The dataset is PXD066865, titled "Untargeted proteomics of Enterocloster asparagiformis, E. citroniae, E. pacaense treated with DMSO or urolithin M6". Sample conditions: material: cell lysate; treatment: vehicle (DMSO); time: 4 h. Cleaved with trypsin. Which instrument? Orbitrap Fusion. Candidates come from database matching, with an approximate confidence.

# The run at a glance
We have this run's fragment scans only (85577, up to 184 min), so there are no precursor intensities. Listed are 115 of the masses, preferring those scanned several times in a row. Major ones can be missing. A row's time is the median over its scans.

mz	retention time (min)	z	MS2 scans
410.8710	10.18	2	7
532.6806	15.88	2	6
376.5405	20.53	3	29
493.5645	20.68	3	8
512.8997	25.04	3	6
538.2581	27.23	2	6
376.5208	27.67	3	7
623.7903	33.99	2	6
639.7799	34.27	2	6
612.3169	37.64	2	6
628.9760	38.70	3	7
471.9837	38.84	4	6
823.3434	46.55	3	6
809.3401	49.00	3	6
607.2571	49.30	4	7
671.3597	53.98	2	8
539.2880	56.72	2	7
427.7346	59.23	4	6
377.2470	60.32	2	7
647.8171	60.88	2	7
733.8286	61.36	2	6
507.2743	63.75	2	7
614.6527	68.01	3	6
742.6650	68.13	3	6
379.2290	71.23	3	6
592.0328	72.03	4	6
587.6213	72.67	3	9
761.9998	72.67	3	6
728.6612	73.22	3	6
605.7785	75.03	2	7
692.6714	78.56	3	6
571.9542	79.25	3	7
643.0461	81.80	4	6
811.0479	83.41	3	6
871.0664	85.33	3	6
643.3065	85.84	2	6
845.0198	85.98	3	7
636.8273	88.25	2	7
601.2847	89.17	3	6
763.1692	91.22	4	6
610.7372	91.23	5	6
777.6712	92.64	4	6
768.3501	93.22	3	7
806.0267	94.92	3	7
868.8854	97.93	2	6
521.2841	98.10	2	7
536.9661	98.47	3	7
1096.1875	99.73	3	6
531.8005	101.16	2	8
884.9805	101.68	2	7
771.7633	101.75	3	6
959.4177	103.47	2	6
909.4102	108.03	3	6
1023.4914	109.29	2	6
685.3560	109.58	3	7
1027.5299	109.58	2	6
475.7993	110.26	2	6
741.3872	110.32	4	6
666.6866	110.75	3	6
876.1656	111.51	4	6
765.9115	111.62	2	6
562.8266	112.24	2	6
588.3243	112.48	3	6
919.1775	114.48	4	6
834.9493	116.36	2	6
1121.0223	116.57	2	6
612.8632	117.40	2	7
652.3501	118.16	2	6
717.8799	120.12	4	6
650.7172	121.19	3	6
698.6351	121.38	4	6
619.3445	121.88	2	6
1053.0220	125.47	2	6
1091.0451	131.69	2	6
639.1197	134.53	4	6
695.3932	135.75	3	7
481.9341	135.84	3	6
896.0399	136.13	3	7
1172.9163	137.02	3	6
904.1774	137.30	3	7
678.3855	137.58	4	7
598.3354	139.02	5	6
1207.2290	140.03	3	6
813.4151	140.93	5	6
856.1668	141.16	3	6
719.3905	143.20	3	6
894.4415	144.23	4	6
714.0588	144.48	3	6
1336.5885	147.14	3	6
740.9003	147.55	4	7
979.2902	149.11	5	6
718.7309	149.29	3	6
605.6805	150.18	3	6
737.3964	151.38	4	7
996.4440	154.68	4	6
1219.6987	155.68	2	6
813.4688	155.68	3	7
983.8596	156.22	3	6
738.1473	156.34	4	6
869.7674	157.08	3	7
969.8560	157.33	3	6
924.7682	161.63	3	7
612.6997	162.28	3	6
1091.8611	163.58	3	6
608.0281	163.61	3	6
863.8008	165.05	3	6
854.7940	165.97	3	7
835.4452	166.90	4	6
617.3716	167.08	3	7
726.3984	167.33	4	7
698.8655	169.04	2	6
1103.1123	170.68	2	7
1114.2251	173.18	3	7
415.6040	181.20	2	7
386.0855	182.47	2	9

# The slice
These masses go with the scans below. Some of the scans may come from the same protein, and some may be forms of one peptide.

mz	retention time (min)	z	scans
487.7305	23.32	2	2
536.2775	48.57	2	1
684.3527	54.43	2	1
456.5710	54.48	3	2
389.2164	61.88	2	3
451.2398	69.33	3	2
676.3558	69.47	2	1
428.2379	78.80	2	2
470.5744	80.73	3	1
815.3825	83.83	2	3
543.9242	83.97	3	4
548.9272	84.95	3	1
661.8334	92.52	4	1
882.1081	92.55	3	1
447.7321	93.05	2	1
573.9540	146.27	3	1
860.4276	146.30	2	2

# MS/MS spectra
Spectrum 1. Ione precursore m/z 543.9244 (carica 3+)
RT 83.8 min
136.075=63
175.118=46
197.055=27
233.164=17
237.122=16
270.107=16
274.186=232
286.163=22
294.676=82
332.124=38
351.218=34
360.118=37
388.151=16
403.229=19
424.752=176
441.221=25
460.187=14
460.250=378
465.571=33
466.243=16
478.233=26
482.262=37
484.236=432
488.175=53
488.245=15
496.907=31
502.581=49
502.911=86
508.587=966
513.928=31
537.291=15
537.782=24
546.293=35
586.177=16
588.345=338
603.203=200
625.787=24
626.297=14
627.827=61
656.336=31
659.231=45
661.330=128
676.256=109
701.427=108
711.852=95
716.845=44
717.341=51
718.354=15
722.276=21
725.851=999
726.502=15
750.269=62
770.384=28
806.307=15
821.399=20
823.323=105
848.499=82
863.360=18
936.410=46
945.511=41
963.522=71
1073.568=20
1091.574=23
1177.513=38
Peptide call: MDN(deam)YQEFLKGEVR (moderate); else MDNYQ(deam)EFLKGEVR (very low)
Explained peaks (first sequence): 136.075 (Y immonium), 175.118 (y1), 274.186 (y2), 286.163 (y5-NH3^2+), 294.676 (y5^2+), 351.218 (y6^2+), 403.229 (y3), 424.752 (y7^2+), 460.250 (y4), 588.345 (y5), 701.427 (y6), 848.499 (y7)

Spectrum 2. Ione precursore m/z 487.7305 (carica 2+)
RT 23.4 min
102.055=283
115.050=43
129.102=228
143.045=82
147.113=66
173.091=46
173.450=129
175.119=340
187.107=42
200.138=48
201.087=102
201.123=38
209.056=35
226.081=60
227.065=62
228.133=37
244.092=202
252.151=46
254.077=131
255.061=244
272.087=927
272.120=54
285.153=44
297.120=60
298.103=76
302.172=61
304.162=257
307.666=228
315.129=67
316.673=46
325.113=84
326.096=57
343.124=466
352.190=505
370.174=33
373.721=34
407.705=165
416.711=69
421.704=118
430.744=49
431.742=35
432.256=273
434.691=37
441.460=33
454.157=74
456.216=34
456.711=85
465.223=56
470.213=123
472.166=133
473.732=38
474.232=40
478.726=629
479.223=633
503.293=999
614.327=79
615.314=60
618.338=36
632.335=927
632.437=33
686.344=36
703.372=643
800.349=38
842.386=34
Peptide call: (fo)-NEAEAKER (moderate)
Explained peaks: 102.055 (E immonium), 115.050 (a1), 143.045 (b1), 173.091 (int. EA-CO), 175.119 (y1), 200.138 (int. AK), 201.087 (int. EA), 244.092 (a2), 252.151 (y4^2+), 254.077 (b2-H2O), 255.061 (b2-NH3), 272.087 (b2), 304.162 (y2), 307.666 (y5-H2O^2+), 315.129 (a3), 316.673 (y5^2+), 325.113 (b3-H2O), 326.096 (b3-NH3), 343.124 (b3), 352.190 (y6^2+), 407.705 (y7-H2O^2+), 416.711 (y7^2+), 432.256 (y3), 454.157 (b4-H2O), 472.166 (b4), 478.726 (prec-H2O^2+), 479.223 (prec-H2O^2+ isotope), 503.293 (y4), 614.327 (y5-H2O), 615.314 (y5-NH3), 632.335 (y5), 686.344 (y6-NH3), 703.372 (y6)

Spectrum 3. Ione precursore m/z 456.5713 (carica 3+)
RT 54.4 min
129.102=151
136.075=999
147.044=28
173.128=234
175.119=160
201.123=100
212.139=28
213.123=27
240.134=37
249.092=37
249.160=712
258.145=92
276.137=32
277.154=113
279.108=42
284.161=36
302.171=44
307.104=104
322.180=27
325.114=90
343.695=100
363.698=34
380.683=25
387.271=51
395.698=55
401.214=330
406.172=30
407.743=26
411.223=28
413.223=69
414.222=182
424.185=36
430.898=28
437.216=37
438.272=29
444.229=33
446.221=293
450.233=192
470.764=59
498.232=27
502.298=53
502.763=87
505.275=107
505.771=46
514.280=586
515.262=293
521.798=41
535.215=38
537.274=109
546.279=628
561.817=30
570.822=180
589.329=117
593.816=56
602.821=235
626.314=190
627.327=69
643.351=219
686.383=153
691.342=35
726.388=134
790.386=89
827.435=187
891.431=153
Peptide call: YLSLTM(ox)KNPER (very high)
Explained peaks: 136.075 (Y immonium), 173.128 (int. LS-CO), 175.119 (y1), 201.123 (int. LS), 249.092 (int. TM(ox)), 249.160 (a2), 276.137 (int. M(ox)K), 277.154 (b2), 284.161 (int. SLT-H2O), 302.171 (int. SLT), 322.180 (y5^2+), 363.698 (y6-CH4SO^2+), 395.698 (y6^2+), 401.214 (y3), 414.222 (y7-CH4SO^2+), 437.216 (y7-H2O^2+), 446.221 (y7^2+), 470.764 (y8-CH4SO^2+), 498.232 (y4-NH3), 502.763 (y8^2+), 514.280 (y9-CH4SO^2+), 515.262 (y4), 537.274 (y9-H2O^2+), 546.279 (y9^2+), 570.822 (y10-CH4SO^2+), 593.816 (y10-H2O^2+), 602.821 (y10^2+), 643.351 (y5), 726.388 (y6-CH4SO), 790.386 (y6), 827.435 (y7-CH4SO), 891.431 (y7)

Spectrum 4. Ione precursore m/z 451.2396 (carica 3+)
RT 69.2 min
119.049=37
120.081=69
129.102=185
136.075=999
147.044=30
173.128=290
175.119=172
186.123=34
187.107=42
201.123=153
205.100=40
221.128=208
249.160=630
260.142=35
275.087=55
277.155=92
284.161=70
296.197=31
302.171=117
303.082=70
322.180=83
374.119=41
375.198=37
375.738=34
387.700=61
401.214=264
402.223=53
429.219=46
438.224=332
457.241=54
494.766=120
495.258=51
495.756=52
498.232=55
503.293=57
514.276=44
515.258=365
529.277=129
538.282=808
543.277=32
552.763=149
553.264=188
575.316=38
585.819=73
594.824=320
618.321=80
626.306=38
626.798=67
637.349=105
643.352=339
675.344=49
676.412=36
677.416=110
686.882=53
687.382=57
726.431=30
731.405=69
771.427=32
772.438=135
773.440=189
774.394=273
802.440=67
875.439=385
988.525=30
Relative to scan 3, the neutral mass is about 16.00 Da lighter. Recurring here: scan 3's b2, y1, y3, y4, y5 and y5^2+. Moved by the same mass, divided by the ion's charge: scan 3's y6 to 774.394, y6^2+ to 387.700, y7 to 875.439, y7^2+ to 438.224, y8^2+ to 494.766.
Peptide call: YLSLTMKNPER (very high)
Explained peaks: 136.075 (Y immonium), 173.128 (int. LS-CO), 175.119 (y1), 201.123 (int. LS), 249.160 (a2), 260.142 (int. MK), 277.155 (b2), 284.161 (int. SLT-H2O), 302.171 (int. SLT), 322.180 (y5^2+), 387.700 (y6^2+), 401.214 (y3), 429.219 (y7-H2O^2+), 438.224 (y7^2+), 494.766 (y8^2+), 498.232 (y4-NH3), 515.258 (y4), 529.277 (y9-H2O^2+), 538.282 (y9^2+), 585.819 (y10-H2O^2+), 594.824 (y10^2+), 643.352 (y5), 774.394 (y6), 875.439 (y7), 988.525 (y8)

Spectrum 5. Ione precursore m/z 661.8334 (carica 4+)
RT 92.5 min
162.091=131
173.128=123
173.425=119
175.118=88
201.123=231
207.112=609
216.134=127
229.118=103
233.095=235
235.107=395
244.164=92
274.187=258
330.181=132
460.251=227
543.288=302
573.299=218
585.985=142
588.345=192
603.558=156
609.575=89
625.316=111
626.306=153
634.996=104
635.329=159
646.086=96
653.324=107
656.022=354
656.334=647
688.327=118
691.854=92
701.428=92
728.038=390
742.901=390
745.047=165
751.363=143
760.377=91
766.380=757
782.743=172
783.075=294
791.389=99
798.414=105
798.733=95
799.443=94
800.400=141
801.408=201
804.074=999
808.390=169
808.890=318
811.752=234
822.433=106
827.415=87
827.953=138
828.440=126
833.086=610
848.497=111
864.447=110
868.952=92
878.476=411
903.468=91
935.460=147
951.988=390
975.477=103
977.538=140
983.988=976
Peptide call: FSLDSKPPKM(ox)DNYQEFLKGEVR (very high)
Explained peaks: 173.128 (int. SL-CO), 175.118 (y1), 201.123 (int. SL), 207.112 (a2), 216.134 (int. SK), 229.118 (int. LD), 235.107 (b2), 274.187 (y2), 330.181 (b3-H2O), 460.251 (y4), 588.345 (y5), 656.334 (y16^3+), 691.854 (y11^2+), 701.428 (y6), 728.038 (y18^3+), 766.380 (y19^3+), 804.074 (y20^3+), 833.086 (y21^3+), 848.497 (y7), 903.468 (y15-CH4SO^2+), 935.460 (y15^2+), 951.988 (y16-CH4SO^2+), 975.477 (y16-NH3^2+), 977.538 (y8), 983.988 (y16^2+)

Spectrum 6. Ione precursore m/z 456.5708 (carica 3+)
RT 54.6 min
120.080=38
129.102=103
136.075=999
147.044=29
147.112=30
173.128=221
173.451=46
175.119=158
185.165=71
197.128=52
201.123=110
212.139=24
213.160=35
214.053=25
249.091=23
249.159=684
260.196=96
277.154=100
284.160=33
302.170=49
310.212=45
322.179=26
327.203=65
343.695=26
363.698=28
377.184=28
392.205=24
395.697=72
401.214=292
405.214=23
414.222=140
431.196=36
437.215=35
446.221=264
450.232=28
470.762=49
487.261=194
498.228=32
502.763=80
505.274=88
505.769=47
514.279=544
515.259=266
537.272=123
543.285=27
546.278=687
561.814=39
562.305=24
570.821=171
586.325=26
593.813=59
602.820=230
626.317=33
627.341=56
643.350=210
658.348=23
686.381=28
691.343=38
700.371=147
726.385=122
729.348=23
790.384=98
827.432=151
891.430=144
Same precursor as scan 3 and at about the same time. The peaks in common include that scan's y5^2+, y6, y6^2+, y7, y7^2+, y8^2+, y9^2+ and y10^2+.
Peptide call: YLSLTM(ox)KNPER (very high)
Explained peaks: 136.075 (Y immonium), 173.128 (int. LS-CO), 175.119 (y1), 201.123 (int. LS), 249.091 (int. TM(ox)), 249.159 (a2), 277.154 (b2), 284.160 (int. SLT-H2O), 302.170 (int. SLT), 322.179 (y5^2+), 363.698 (y6-CH4SO^2+), 377.184 (int. TM(ox)K), 395.697 (y6^2+), 401.214 (y3), 414.222 (y7-CH4SO^2+), 437.215 (y7-H2O^2+), 446.221 (y7^2+), 470.762 (y8-CH4SO^2+), 498.228 (y4-NH3), 502.763 (y8^2+), 514.279 (y9-CH4SO^2+), 515.259 (y4), 537.272 (y9-H2O^2+), 546.278 (y9^2+), 570.821 (y10-CH4SO^2+), 593.813 (y10-H2O^2+), 602.820 (y10^2+), 643.350 (y5), 726.385 (y6-CH4SO), 790.384 (y6), 827.432 (y7-CH4SO), 891.430 (y7)

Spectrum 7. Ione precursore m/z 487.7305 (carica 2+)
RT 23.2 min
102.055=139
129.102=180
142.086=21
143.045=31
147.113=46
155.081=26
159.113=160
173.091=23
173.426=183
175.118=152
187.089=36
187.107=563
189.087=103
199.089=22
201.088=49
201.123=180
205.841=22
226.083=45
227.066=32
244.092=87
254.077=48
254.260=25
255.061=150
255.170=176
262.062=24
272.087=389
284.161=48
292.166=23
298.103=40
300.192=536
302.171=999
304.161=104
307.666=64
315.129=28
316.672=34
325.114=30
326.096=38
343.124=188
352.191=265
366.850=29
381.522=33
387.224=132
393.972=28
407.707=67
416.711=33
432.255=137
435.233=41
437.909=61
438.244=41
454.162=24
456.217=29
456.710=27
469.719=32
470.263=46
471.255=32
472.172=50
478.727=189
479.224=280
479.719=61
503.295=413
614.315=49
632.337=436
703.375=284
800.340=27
Peptide call: (fo)-NEAEAKER (moderate)
Explained peaks: 102.055 (E immonium), 143.045 (b1), 173.091 (int. EA-CO), 175.118 (y1), 201.088 (int. EA), 244.092 (a2), 254.077 (b2-H2O), 255.061 (b2-NH3), 272.087 (b2), 304.161 (y2), 307.666 (y5-H2O^2+), 315.129 (a3), 316.672 (y5^2+), 325.114 (b3-H2O), 326.096 (b3-NH3), 343.124 (b3), 352.191 (y6^2+), 407.707 (y7-H2O^2+), 416.711 (y7^2+), 432.255 (y3), 454.162 (b4-H2O), 472.172 (b4), 478.727 (prec-H2O^2+), 503.295 (y4), 632.337 (y5), 703.375 (y6), 800.340 (b7)

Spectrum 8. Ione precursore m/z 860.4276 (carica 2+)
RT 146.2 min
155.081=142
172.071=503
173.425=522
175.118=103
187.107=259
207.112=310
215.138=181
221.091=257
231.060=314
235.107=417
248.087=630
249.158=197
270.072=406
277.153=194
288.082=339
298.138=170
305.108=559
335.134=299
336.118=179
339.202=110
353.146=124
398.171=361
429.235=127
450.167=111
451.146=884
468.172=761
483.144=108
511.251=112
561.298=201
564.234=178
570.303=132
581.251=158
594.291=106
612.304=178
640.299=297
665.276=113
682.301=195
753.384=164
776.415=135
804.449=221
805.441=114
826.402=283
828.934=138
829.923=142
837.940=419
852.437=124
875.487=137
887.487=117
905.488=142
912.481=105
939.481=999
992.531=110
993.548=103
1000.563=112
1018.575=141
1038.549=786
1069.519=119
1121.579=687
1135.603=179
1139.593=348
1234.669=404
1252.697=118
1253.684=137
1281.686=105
Peptide call: YAYLEK(cm)LVTLYGND (moderate)
Explained peaks: 172.071 (int. GN), 207.112 (a2), 215.138 (int. TL), 221.091 (int. YG), 231.060 (y2-NH3), 235.107 (b2), 248.087 (y2), 249.158 (int. YL-CO), 277.153 (int. YL), 288.082 (y3-NH3), 305.108 (y3), 335.134 (int. YGN), 398.171 (b3), 429.235 (int. LEK(cm)), 450.167 (y4-H2O), 451.146 (y4-NH3), 468.172 (y4), 511.251 (b4), 561.298 (b9-H2O^2+), 564.234 (y5-NH3), 570.303 (b9^2+), 581.251 (y5), 612.304 (a5), 640.299 (b5), 665.276 (y6-NH3), 682.301 (y6), 826.402 (b6), 939.481 (b7), 1038.549 (b8), 1121.579 (b9-H2O), 1139.593 (b9), 1234.669 (b10-H2O), 1252.697 (b10)

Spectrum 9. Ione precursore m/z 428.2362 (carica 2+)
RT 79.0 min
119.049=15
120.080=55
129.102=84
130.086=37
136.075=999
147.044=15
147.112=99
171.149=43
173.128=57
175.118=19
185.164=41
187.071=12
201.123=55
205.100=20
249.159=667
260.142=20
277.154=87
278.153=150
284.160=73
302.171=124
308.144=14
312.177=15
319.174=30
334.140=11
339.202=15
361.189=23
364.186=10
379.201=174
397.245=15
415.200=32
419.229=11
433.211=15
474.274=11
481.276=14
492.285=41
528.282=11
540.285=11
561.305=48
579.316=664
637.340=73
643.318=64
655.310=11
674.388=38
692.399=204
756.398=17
Against scan 4, this peptide measures about 496.24 Da lighter. Recurring here: scan 4's b2. Shifted by that mass: that scan's y5 to 147.112 (y1 here), y6 to 278.153 (y2 here), y7 to 379.201 (y3 here), y8 to 492.285 (y4 here).
Peptide call: YLSLTMK (very high)
Explained peaks: 129.102 (y1-H2O), 130.086 (y1-NH3), 136.075 (Y immonium), 147.112 (y1), 173.128 (int. LS-CO), 201.123 (int. LS), 249.159 (a2), 260.142 (y2-H2O), 277.154 (b2), 278.153 (y2), 284.160 (int. SLT-H2O), 302.171 (int. SLT), 361.189 (y3-H2O), 364.186 (b3), 379.201 (y3), 419.229 (prec-H2O^2+), 433.211 (int. SLTM), 474.274 (y4-H2O), 492.285 (y4), 561.305 (y5-H2O), 579.316 (y5), 674.388 (y6-H2O), 692.399 (y6)

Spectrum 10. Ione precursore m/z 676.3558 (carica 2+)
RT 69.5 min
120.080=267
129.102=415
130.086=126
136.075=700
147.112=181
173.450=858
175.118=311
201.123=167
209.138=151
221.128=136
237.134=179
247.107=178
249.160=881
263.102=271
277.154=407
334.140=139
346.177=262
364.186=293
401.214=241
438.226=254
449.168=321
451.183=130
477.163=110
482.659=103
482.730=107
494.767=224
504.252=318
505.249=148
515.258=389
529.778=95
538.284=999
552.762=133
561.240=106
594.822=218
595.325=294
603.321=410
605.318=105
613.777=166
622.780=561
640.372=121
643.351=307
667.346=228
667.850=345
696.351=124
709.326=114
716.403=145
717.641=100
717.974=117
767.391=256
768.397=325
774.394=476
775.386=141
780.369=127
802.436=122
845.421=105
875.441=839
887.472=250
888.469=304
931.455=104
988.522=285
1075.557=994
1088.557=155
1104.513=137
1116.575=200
Same neutral mass as scan 4, at another charge and at about the same time. Shared peaks include scan 4's y5, y6, y7, y7^2+, y8, y8^2+, y9^2+ and y10^2+.
Peptide call: YLSLTMKNPER (very high)
Explained peaks: 136.075 (Y immonium), 175.118 (y1), 201.123 (int. LS), 249.160 (a2), 277.154 (b2), 346.177 (b3-H2O), 364.186 (b3), 401.214 (y3), 438.226 (y7^2+), 494.767 (y8^2+), 515.258 (y4), 538.284 (y9^2+), 594.822 (y10^2+), 595.325 (y10^2+ isotope), 643.351 (y5), 667.346 (prec-H2O^2+), 667.850 (prec-NH3^2+), 774.394 (y6), 875.441 (y7), 988.522 (y8), 1075.557 (y9)

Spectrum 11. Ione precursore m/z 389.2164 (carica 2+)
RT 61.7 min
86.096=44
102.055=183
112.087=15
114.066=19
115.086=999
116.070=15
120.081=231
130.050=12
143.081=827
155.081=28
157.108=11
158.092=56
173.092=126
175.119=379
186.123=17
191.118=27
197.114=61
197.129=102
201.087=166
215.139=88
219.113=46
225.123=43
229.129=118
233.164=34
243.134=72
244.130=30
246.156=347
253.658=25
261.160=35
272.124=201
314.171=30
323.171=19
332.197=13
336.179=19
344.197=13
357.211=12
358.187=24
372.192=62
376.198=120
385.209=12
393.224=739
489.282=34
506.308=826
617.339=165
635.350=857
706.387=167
Peptide call: AAELFAR (very high)
Explained peaks: 86.096 (L/I immonium), 102.055 (E immonium), 112.087 (R-NH3 immonium), 115.086 (a2), 120.081 (F immonium), 143.081 (b2), 157.108 (y1-H2O), 158.092 (y1-NH3), 173.092 (int. AE-CO), 175.119 (y1), 191.118 (int. FA-CO), 201.087 (int. AE), 215.139 (int. EL-CO), 219.113 (int. FA), 225.123 (int. EL-H2O), 229.129 (y2-NH3), 233.164 (int. LF-CO), 243.134 (int. EL), 244.130 (a3), 246.156 (y2), 253.658 (y4^2+), 261.160 (int. LF), 272.124 (b3), 314.171 (int. AEL), 332.197 (int. LFA), 357.211 (a4), 376.198 (y3-NH3), 385.209 (b4), 393.224 (y3), 489.282 (y4-NH3), 506.308 (y4), 617.339 (y5-H2O), 635.350 (y5), 706.387 (y6)

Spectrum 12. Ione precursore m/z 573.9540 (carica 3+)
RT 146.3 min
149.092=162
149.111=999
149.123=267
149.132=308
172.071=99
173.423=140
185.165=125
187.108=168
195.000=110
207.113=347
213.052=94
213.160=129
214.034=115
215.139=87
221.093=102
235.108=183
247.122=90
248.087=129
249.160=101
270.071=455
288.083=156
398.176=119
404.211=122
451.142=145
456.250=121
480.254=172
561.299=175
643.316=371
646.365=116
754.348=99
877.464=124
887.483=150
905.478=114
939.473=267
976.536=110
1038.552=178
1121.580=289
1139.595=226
Peptide call: YAYLEK(cm)LVTLYGND (very low)
Explained peaks: 207.113 (a2), 235.108 (b2), 248.087 (y2), 288.083 (y3-NH3), 398.176 (b3), 451.142 (y4-NH3), 561.299 (b9-H2O^2+), 939.473 (b7), 1038.552 (b8), 1121.580 (b9-H2O), 1139.595 (b9)

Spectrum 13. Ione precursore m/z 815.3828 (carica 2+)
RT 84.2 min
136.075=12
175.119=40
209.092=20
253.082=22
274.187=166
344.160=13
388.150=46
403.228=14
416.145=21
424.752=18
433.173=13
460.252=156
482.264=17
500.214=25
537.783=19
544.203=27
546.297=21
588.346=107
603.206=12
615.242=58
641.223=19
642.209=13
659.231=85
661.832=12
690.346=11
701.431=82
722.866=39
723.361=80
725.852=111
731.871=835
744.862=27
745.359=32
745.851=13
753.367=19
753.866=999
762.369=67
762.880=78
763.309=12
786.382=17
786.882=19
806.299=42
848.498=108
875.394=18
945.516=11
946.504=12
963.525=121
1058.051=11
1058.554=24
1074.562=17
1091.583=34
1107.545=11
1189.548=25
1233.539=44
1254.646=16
Against scan 5, the neutral mass is about 1014.55 Da lighter. The peaks in common include that scan's y1, y2, y4, y5, y6 and y7.
Peptide call: MDN(deam)YQEFLKGEVR (low); else MDNYQ(deam)EFLKGEVR (low)
Explained peaks (first sequence): 136.075 (Y immonium), 175.119 (y1), 274.187 (y2), 403.228 (y3), 424.752 (y7^2+), 460.252 (y4), 588.346 (y5), 701.431 (y6), 848.498 (y7)

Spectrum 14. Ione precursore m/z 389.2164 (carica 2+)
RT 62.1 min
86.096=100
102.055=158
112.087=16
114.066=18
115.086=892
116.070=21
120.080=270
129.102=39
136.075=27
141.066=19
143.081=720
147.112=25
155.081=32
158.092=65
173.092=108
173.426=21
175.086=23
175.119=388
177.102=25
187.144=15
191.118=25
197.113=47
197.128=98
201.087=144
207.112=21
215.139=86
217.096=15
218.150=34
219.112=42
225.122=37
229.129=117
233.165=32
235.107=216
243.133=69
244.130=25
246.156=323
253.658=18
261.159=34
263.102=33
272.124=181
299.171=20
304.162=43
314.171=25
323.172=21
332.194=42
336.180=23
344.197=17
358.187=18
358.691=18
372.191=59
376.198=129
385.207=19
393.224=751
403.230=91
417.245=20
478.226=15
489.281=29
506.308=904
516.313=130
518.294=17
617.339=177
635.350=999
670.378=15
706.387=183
The same precursor as scan 11 and at about the same time. Shared peaks include scan 11's b4, y1, y2, y3, y4, y4^2+, y5 and y6.
Peptide call: AAELFAR (very high)
Explained peaks: 86.096 (L/I immonium), 102.055 (E immonium), 112.087 (R-NH3 immonium), 115.086 (a2), 120.080 (F immonium), 143.081 (b2), 158.092 (y1-NH3), 173.092 (int. AE-CO), 175.119 (y1), 191.118 (int. FA-CO), 201.087 (int. AE), 215.139 (int. EL-CO), 219.112 (int. FA), 225.122 (int. EL-H2O), 229.129 (y2-NH3), 233.165 (int. LF-CO), 243.133 (int. EL), 244.130 (a3), 246.156 (y2), 253.658 (y4^2+), 261.159 (int. LF), 272.124 (b3), 314.171 (int. AEL), 332.194 (int. LFA), 376.198 (y3-NH3), 385.207 (b4), 393.224 (y3), 489.281 (y4-NH3), 506.308 (y4), 617.339 (y5-H2O), 635.350 (y5), 706.387 (y6)

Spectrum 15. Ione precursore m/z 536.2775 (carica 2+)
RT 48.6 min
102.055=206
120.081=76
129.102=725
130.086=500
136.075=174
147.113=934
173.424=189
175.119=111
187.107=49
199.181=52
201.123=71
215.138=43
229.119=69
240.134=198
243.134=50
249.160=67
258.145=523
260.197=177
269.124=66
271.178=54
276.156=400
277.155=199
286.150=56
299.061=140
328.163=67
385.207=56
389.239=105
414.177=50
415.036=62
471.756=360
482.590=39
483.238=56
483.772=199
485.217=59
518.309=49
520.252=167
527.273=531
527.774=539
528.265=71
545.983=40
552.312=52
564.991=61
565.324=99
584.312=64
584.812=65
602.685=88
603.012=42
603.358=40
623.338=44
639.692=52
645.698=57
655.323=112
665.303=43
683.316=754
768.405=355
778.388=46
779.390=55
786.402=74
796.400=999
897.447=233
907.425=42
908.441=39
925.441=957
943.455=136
Peptide call: ERYAYLEK (very high)
Explained peaks: 102.055 (a1), 129.102 (y1-H2O), 130.086 (y1-NH3), 136.075 (Y immonium), 147.113 (y1), 215.138 (int. LE-CO), 243.134 (int. LE), 249.160 (int. YL-CO), 258.145 (y2-H2O), 269.124 (b2-NH3), 276.156 (y2), 277.155 (int. YL), 286.150 (b2), 389.239 (y3), 471.756 (y7^2+), 520.252 (b4), 527.273 (prec-H2O^2+), 527.774 (prec-H2O^2+ isotope), 623.338 (y5), 655.323 (a5), 665.303 (b5-H2O), 683.316 (b5), 768.405 (a6), 778.388 (b6-H2O), 786.402 (y6), 796.400 (b6), 897.447 (a7), 907.425 (b7-H2O), 925.441 (b7)

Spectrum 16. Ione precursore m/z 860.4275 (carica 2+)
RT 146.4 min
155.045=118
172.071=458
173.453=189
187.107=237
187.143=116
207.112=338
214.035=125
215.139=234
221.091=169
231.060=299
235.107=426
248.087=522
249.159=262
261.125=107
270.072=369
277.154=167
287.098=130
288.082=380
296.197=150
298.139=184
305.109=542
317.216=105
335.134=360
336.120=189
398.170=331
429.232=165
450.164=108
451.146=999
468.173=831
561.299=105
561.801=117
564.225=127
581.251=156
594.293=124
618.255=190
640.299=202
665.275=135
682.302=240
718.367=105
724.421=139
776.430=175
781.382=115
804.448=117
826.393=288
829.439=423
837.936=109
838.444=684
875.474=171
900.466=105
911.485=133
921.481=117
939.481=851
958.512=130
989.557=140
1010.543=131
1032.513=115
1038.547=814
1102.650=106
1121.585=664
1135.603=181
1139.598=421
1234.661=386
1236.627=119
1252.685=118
Peptide call: YAYLEK(cm)LVTLYGND (moderate)
Explained peaks: 172.071 (int. GN), 187.143 (int. TL-CO), 207.112 (a2), 215.139 (int. TL), 221.091 (int. YG), 231.060 (y2-NH3), 235.107 (b2), 248.087 (y2), 249.159 (int. YL-CO), 277.154 (int. YL), 287.098 (y3-H2O), 288.082 (y3-NH3), 305.109 (y3), 335.134 (int. YGN), 398.170 (b3), 429.232 (int. LEK(cm)), 450.164 (y4-H2O), 451.146 (y4-NH3), 468.173 (y4), 561.299 (b9-H2O^2+), 561.801 (b9-H2O^2+ isotope), 564.225 (y5-NH3), 581.251 (y5), 640.299 (b5), 665.275 (y6-NH3), 682.302 (y6), 826.393 (b6), 911.485 (a7), 939.481 (b7), 1038.547 (b8), 1121.585 (b9-H2O), 1139.598 (b9), 1234.661 (b10-H2O), 1252.685 (b10)

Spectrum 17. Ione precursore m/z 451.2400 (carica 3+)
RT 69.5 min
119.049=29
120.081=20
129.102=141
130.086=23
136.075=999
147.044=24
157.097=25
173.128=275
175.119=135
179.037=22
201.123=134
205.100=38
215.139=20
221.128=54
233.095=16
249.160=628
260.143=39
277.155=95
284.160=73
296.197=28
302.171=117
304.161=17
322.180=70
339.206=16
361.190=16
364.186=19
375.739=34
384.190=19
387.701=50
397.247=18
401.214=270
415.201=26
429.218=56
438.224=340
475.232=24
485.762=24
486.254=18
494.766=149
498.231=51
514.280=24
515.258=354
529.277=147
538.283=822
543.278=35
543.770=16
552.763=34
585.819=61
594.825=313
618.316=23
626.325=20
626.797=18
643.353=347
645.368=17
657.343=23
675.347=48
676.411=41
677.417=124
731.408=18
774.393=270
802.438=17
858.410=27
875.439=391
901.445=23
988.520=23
Same neutral mass as scan 10, at another charge and at about the same time. Shared peaks include scan 10's y5, y6, y7, y7^2+, y8, y8^2+, y9^2+ and y10^2+.
Peptide call: YLSLTMKNPER (very high)
Explained peaks: 136.075 (Y immonium), 173.128 (int. LS-CO), 175.119 (y1), 201.123 (int. LS), 205.100 (int. TM-CO), 215.139 (int. LT), 233.095 (int. TM), 249.160 (a2), 260.143 (int. MK), 277.155 (b2), 284.160 (int. SLT-H2O), 302.171 (int. SLT), 304.161 (y2), 322.180 (y5^2+), 361.190 (int. TMK), 364.186 (b3), 384.190 (y3-NH3), 387.701 (y6^2+), 401.214 (y3), 429.218 (y7-H2O^2+), 438.224 (y7^2+), 475.232 (int. TMKN), 485.762 (y8-H2O^2+), 486.254 (y8-NH3^2+), 494.766 (y8^2+), 498.231 (y4-NH3), 515.258 (y4), 529.277 (y9-H2O^2+), 538.283 (y9^2+), 585.819 (y10-H2O^2+), 594.825 (y10^2+), 626.325 (y5-NH3), 643.353 (y5), 774.393 (y6), 858.410 (y7-NH3), 875.439 (y7), 988.520 (y8)

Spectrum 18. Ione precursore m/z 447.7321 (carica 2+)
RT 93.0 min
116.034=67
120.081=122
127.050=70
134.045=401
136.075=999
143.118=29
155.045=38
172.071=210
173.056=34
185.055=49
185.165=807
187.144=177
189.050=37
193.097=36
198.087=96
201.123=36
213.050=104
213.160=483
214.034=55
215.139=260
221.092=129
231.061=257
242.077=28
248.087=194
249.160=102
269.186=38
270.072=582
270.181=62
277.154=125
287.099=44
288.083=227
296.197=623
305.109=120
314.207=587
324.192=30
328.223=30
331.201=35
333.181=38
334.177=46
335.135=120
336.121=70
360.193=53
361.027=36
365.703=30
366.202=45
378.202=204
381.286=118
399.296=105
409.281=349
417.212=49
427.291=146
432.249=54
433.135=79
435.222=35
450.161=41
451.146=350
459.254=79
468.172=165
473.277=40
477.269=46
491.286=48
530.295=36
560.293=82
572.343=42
Peptide call: LVTLYGND (very high)
Explained peaks: 116.034 (y1-H2O), 134.045 (y1), 136.075 (Y immonium), 172.071 (int. GN), 185.165 (a2), 187.144 (int. TL-CO), 193.097 (int. YG-CO), 201.123 (int. VT), 213.160 (b2), 215.139 (int. TL), 221.092 (int. YG), 231.061 (y2-NH3), 248.087 (y2), 249.160 (int. LY-CO), 277.154 (int. LY), 287.099 (y3-H2O), 288.083 (y3-NH3), 296.197 (b3-H2O), 305.109 (y3), 314.207 (b3), 334.177 (int. LYG), 335.135 (int. YGN), 360.193 (int. TLY-H2O), 378.202 (int. TLY), 399.296 (a4), 409.281 (b4-H2O), 427.291 (b4), 435.222 (int. TLYG), 450.161 (y4-H2O), 451.146 (y4-NH3), 468.172 (y4), 477.269 (int. VTLY), 572.343 (b5-H2O)

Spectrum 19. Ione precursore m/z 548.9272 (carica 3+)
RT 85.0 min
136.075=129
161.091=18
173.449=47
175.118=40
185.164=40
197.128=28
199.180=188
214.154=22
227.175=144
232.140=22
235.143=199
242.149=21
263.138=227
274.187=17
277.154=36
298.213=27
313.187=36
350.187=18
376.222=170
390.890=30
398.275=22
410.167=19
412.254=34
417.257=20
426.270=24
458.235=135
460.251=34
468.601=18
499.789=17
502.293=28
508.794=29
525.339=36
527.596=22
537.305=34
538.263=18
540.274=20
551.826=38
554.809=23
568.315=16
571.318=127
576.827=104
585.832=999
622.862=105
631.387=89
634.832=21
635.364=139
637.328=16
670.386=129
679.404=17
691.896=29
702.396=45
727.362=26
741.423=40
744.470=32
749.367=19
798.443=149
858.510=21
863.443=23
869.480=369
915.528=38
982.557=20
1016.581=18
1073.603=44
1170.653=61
Relative to scan 5, this peptide measures about 999.54 Da lighter. Shared peaks include that scan's y1, y2 and y4.
Peptide call: M(ox)DNYQEFLKGEVR (low)
Explained peaks: 136.075 (Y immonium), 175.118 (y1), 274.187 (y2), 460.251 (y4), 527.596 (prec-CH4SO^3+), 571.318 (y5-NH3), 634.832 (y10^2+), 749.367 (y12^2+)
Looks chimeric with: VYLVPGTGNITINKR, charge 3, m/z 548.99; its peaks: 263.138 (b2), 376.222 (b3), 417.257 (y3), 631.387 (y5), 744.470 (y6), 858.510 (y7), 1016.581 (y9), 1073.603 (y10), 1170.653 (y11)

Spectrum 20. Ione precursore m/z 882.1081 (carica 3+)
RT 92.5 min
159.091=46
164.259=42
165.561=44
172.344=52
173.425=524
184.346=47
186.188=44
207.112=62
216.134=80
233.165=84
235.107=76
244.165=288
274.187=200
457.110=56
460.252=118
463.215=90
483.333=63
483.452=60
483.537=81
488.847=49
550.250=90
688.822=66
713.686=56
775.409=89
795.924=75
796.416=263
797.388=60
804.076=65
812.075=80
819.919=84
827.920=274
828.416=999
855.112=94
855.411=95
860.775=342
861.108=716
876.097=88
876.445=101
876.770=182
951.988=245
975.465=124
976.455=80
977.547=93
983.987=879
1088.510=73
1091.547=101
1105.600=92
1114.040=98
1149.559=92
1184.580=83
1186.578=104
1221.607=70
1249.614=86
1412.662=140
Same neutral mass as scan 5, in a different charge state and at about the same time. The peaks in common include scan 5's b2, y2, y4, y8, y16^2+ and y20^3+.
Peptide call: FSLDSKPPKM(ox)DNYQEFLKGEVR (high)
Explained peaks: 207.112 (a2), 235.107 (b2), 274.187 (y2), 460.252 (y4), 463.215 (b4), 550.250 (b5), 688.822 (b12^2+), 804.076 (y20^3+), 860.775 (prec-CH4SO^3+), 861.108 (prec-CH4SO^3+ isotope), 876.097 (prec-H2O^3+), 951.988 (y16-CH4SO^2+), 975.465 (y16-NH3^2+), 977.547 (y8), 983.987 (y16^2+), 1091.547 (y18^2+), 1105.600 (y9)

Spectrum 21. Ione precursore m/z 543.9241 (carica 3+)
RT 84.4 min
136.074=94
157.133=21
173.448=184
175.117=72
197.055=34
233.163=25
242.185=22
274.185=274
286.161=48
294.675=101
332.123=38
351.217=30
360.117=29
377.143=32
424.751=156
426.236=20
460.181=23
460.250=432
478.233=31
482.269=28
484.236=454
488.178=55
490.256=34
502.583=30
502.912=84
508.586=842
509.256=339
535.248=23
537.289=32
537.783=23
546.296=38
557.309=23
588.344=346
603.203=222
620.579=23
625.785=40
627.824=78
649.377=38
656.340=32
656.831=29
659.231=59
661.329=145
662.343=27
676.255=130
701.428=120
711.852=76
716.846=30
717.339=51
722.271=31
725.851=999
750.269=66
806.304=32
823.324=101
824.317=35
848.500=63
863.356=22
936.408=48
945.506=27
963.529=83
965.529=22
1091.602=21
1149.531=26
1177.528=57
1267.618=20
Relative to scan 5, this peptide measures about 1014.55 Da lighter. The peaks in common include scan 5's y1, y2, y4, y5, y6 and y7.
Peptide call: MDN(deam)YQEFLKGEVR (moderate); else MDNYQ(deam)EFLKGEVR (very low)
Explained peaks (first sequence): 136.074 (Y immonium), 175.117 (y1), 274.185 (y2), 286.161 (y5-NH3^2+), 294.675 (y5^2+), 351.217 (y6^2+), 424.751 (y7^2+), 460.250 (y4), 588.344 (y5), 701.428 (y6), 848.500 (y7)

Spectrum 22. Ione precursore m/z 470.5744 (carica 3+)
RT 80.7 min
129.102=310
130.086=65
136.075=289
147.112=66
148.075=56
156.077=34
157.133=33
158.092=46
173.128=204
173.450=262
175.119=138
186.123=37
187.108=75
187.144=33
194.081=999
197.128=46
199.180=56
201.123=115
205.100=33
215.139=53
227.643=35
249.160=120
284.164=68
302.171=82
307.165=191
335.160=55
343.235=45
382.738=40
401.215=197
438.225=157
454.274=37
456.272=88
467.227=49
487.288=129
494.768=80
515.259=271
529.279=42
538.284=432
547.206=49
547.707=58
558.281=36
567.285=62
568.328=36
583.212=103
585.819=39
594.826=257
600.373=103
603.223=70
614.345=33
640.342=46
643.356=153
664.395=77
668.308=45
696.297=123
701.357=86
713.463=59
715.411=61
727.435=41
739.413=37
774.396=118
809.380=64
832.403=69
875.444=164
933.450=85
Peptide call: no confident match

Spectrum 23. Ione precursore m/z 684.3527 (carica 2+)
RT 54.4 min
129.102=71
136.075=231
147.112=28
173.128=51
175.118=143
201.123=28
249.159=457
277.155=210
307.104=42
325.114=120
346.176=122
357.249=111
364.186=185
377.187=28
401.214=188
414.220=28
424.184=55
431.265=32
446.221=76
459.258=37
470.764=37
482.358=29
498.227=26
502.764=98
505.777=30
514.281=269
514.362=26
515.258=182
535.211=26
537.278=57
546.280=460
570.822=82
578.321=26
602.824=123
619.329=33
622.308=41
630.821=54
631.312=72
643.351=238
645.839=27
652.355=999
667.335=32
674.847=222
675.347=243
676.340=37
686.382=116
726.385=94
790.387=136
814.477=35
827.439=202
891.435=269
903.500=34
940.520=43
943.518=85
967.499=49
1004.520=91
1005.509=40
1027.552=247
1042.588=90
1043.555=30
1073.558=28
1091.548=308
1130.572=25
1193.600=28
The same neutral mass as scan 6, in a different charge state and at about the same time. Recurring here: that scan's y4, y5, y6, y7, y7^2+, y8^2+, y9^2+ and y10^2+.
Peptide call: YLSLTM(ox)KNPER (very high)
Explained peaks: 136.075 (Y immonium), 173.128 (int. LS-CO), 175.118 (y1), 201.123 (int. LS), 249.159 (a2), 277.155 (b2), 346.176 (b3-H2O), 364.186 (b3), 377.187 (int. TM(ox)K), 401.214 (y3), 414.220 (y7-CH4SO^2+), 446.221 (y7^2+), 459.258 (b4-H2O), 470.764 (y8-CH4SO^2+), 498.227 (y4-NH3), 502.764 (y8^2+), 514.281 (y9-CH4SO^2+), 515.258 (y4), 537.278 (y9-H2O^2+), 546.280 (y9^2+), 570.822 (y10-CH4SO^2+), 578.321 (b5), 602.824 (y10^2+), 643.351 (y5), 652.355 (prec-CH4SO^2+), 675.347 (prec-H2O^2+), 726.385 (y6-CH4SO), 790.387 (y6), 827.439 (y7-CH4SO), 891.435 (y7), 940.520 (y8-CH4SO), 967.499 (b8), 1004.520 (y8), 1027.552 (y9-CH4SO), 1091.548 (y9)

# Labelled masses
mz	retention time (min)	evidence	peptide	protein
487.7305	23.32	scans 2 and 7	(fo)-NEAEAKER (uncertain)	nifJ, if the peptide is right
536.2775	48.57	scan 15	ERYAYLEK	nifJ
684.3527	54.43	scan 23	YLSLTM(ox)KNPER	nifJ
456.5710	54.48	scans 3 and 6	YLSLTM(ox)KNPER	nifJ
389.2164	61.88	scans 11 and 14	AAELFAR	nifJ
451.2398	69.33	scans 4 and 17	YLSLTMKNPER	nifJ
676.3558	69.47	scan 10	YLSLTMKNPER	nifJ
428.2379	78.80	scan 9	YLSLTMK	nifJ
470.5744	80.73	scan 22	unknown	-
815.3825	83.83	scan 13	MDN(deam)YQEFLKGEVR (uncertain)	nifJ
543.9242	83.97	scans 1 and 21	MDN(deam)YQEFLKGEVR (uncertain)	nifJ
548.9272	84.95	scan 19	M(ox)DNYQEFLKGEVR (uncertain)	nifJ, if the peptide is right
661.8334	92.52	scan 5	FSLDSKPPKM(ox)DNYQEFLKGEVR	nifJ
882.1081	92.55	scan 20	FSLDSKPPKM(ox)DNYQEFLKGEVR	nifJ
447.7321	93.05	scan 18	LVTLYGND	nifJ
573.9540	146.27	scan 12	YAYLEK(cm)LVTLYGND (only a guess)	nifJ, if the peptide is right
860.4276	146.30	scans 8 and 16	YAYLEK(cm)LVTLYGND (uncertain)	nifJ, if the peptide is right

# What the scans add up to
- Scans 1, 3, 4, 5, 6, 9, 10, 11, 13, 14, 15, 17, 18, 20, 21 and 23: 7 peptides of Pyruvate:ferredoxin oxidoreductase (nifJ, A0A3E2VL12, Enterocloster citroniae). These scans cover residues 1117-1156 and 1163-1178 of its 1178 residues. Scans 2, 7, 8, 12, 16 and 19 may belong here too.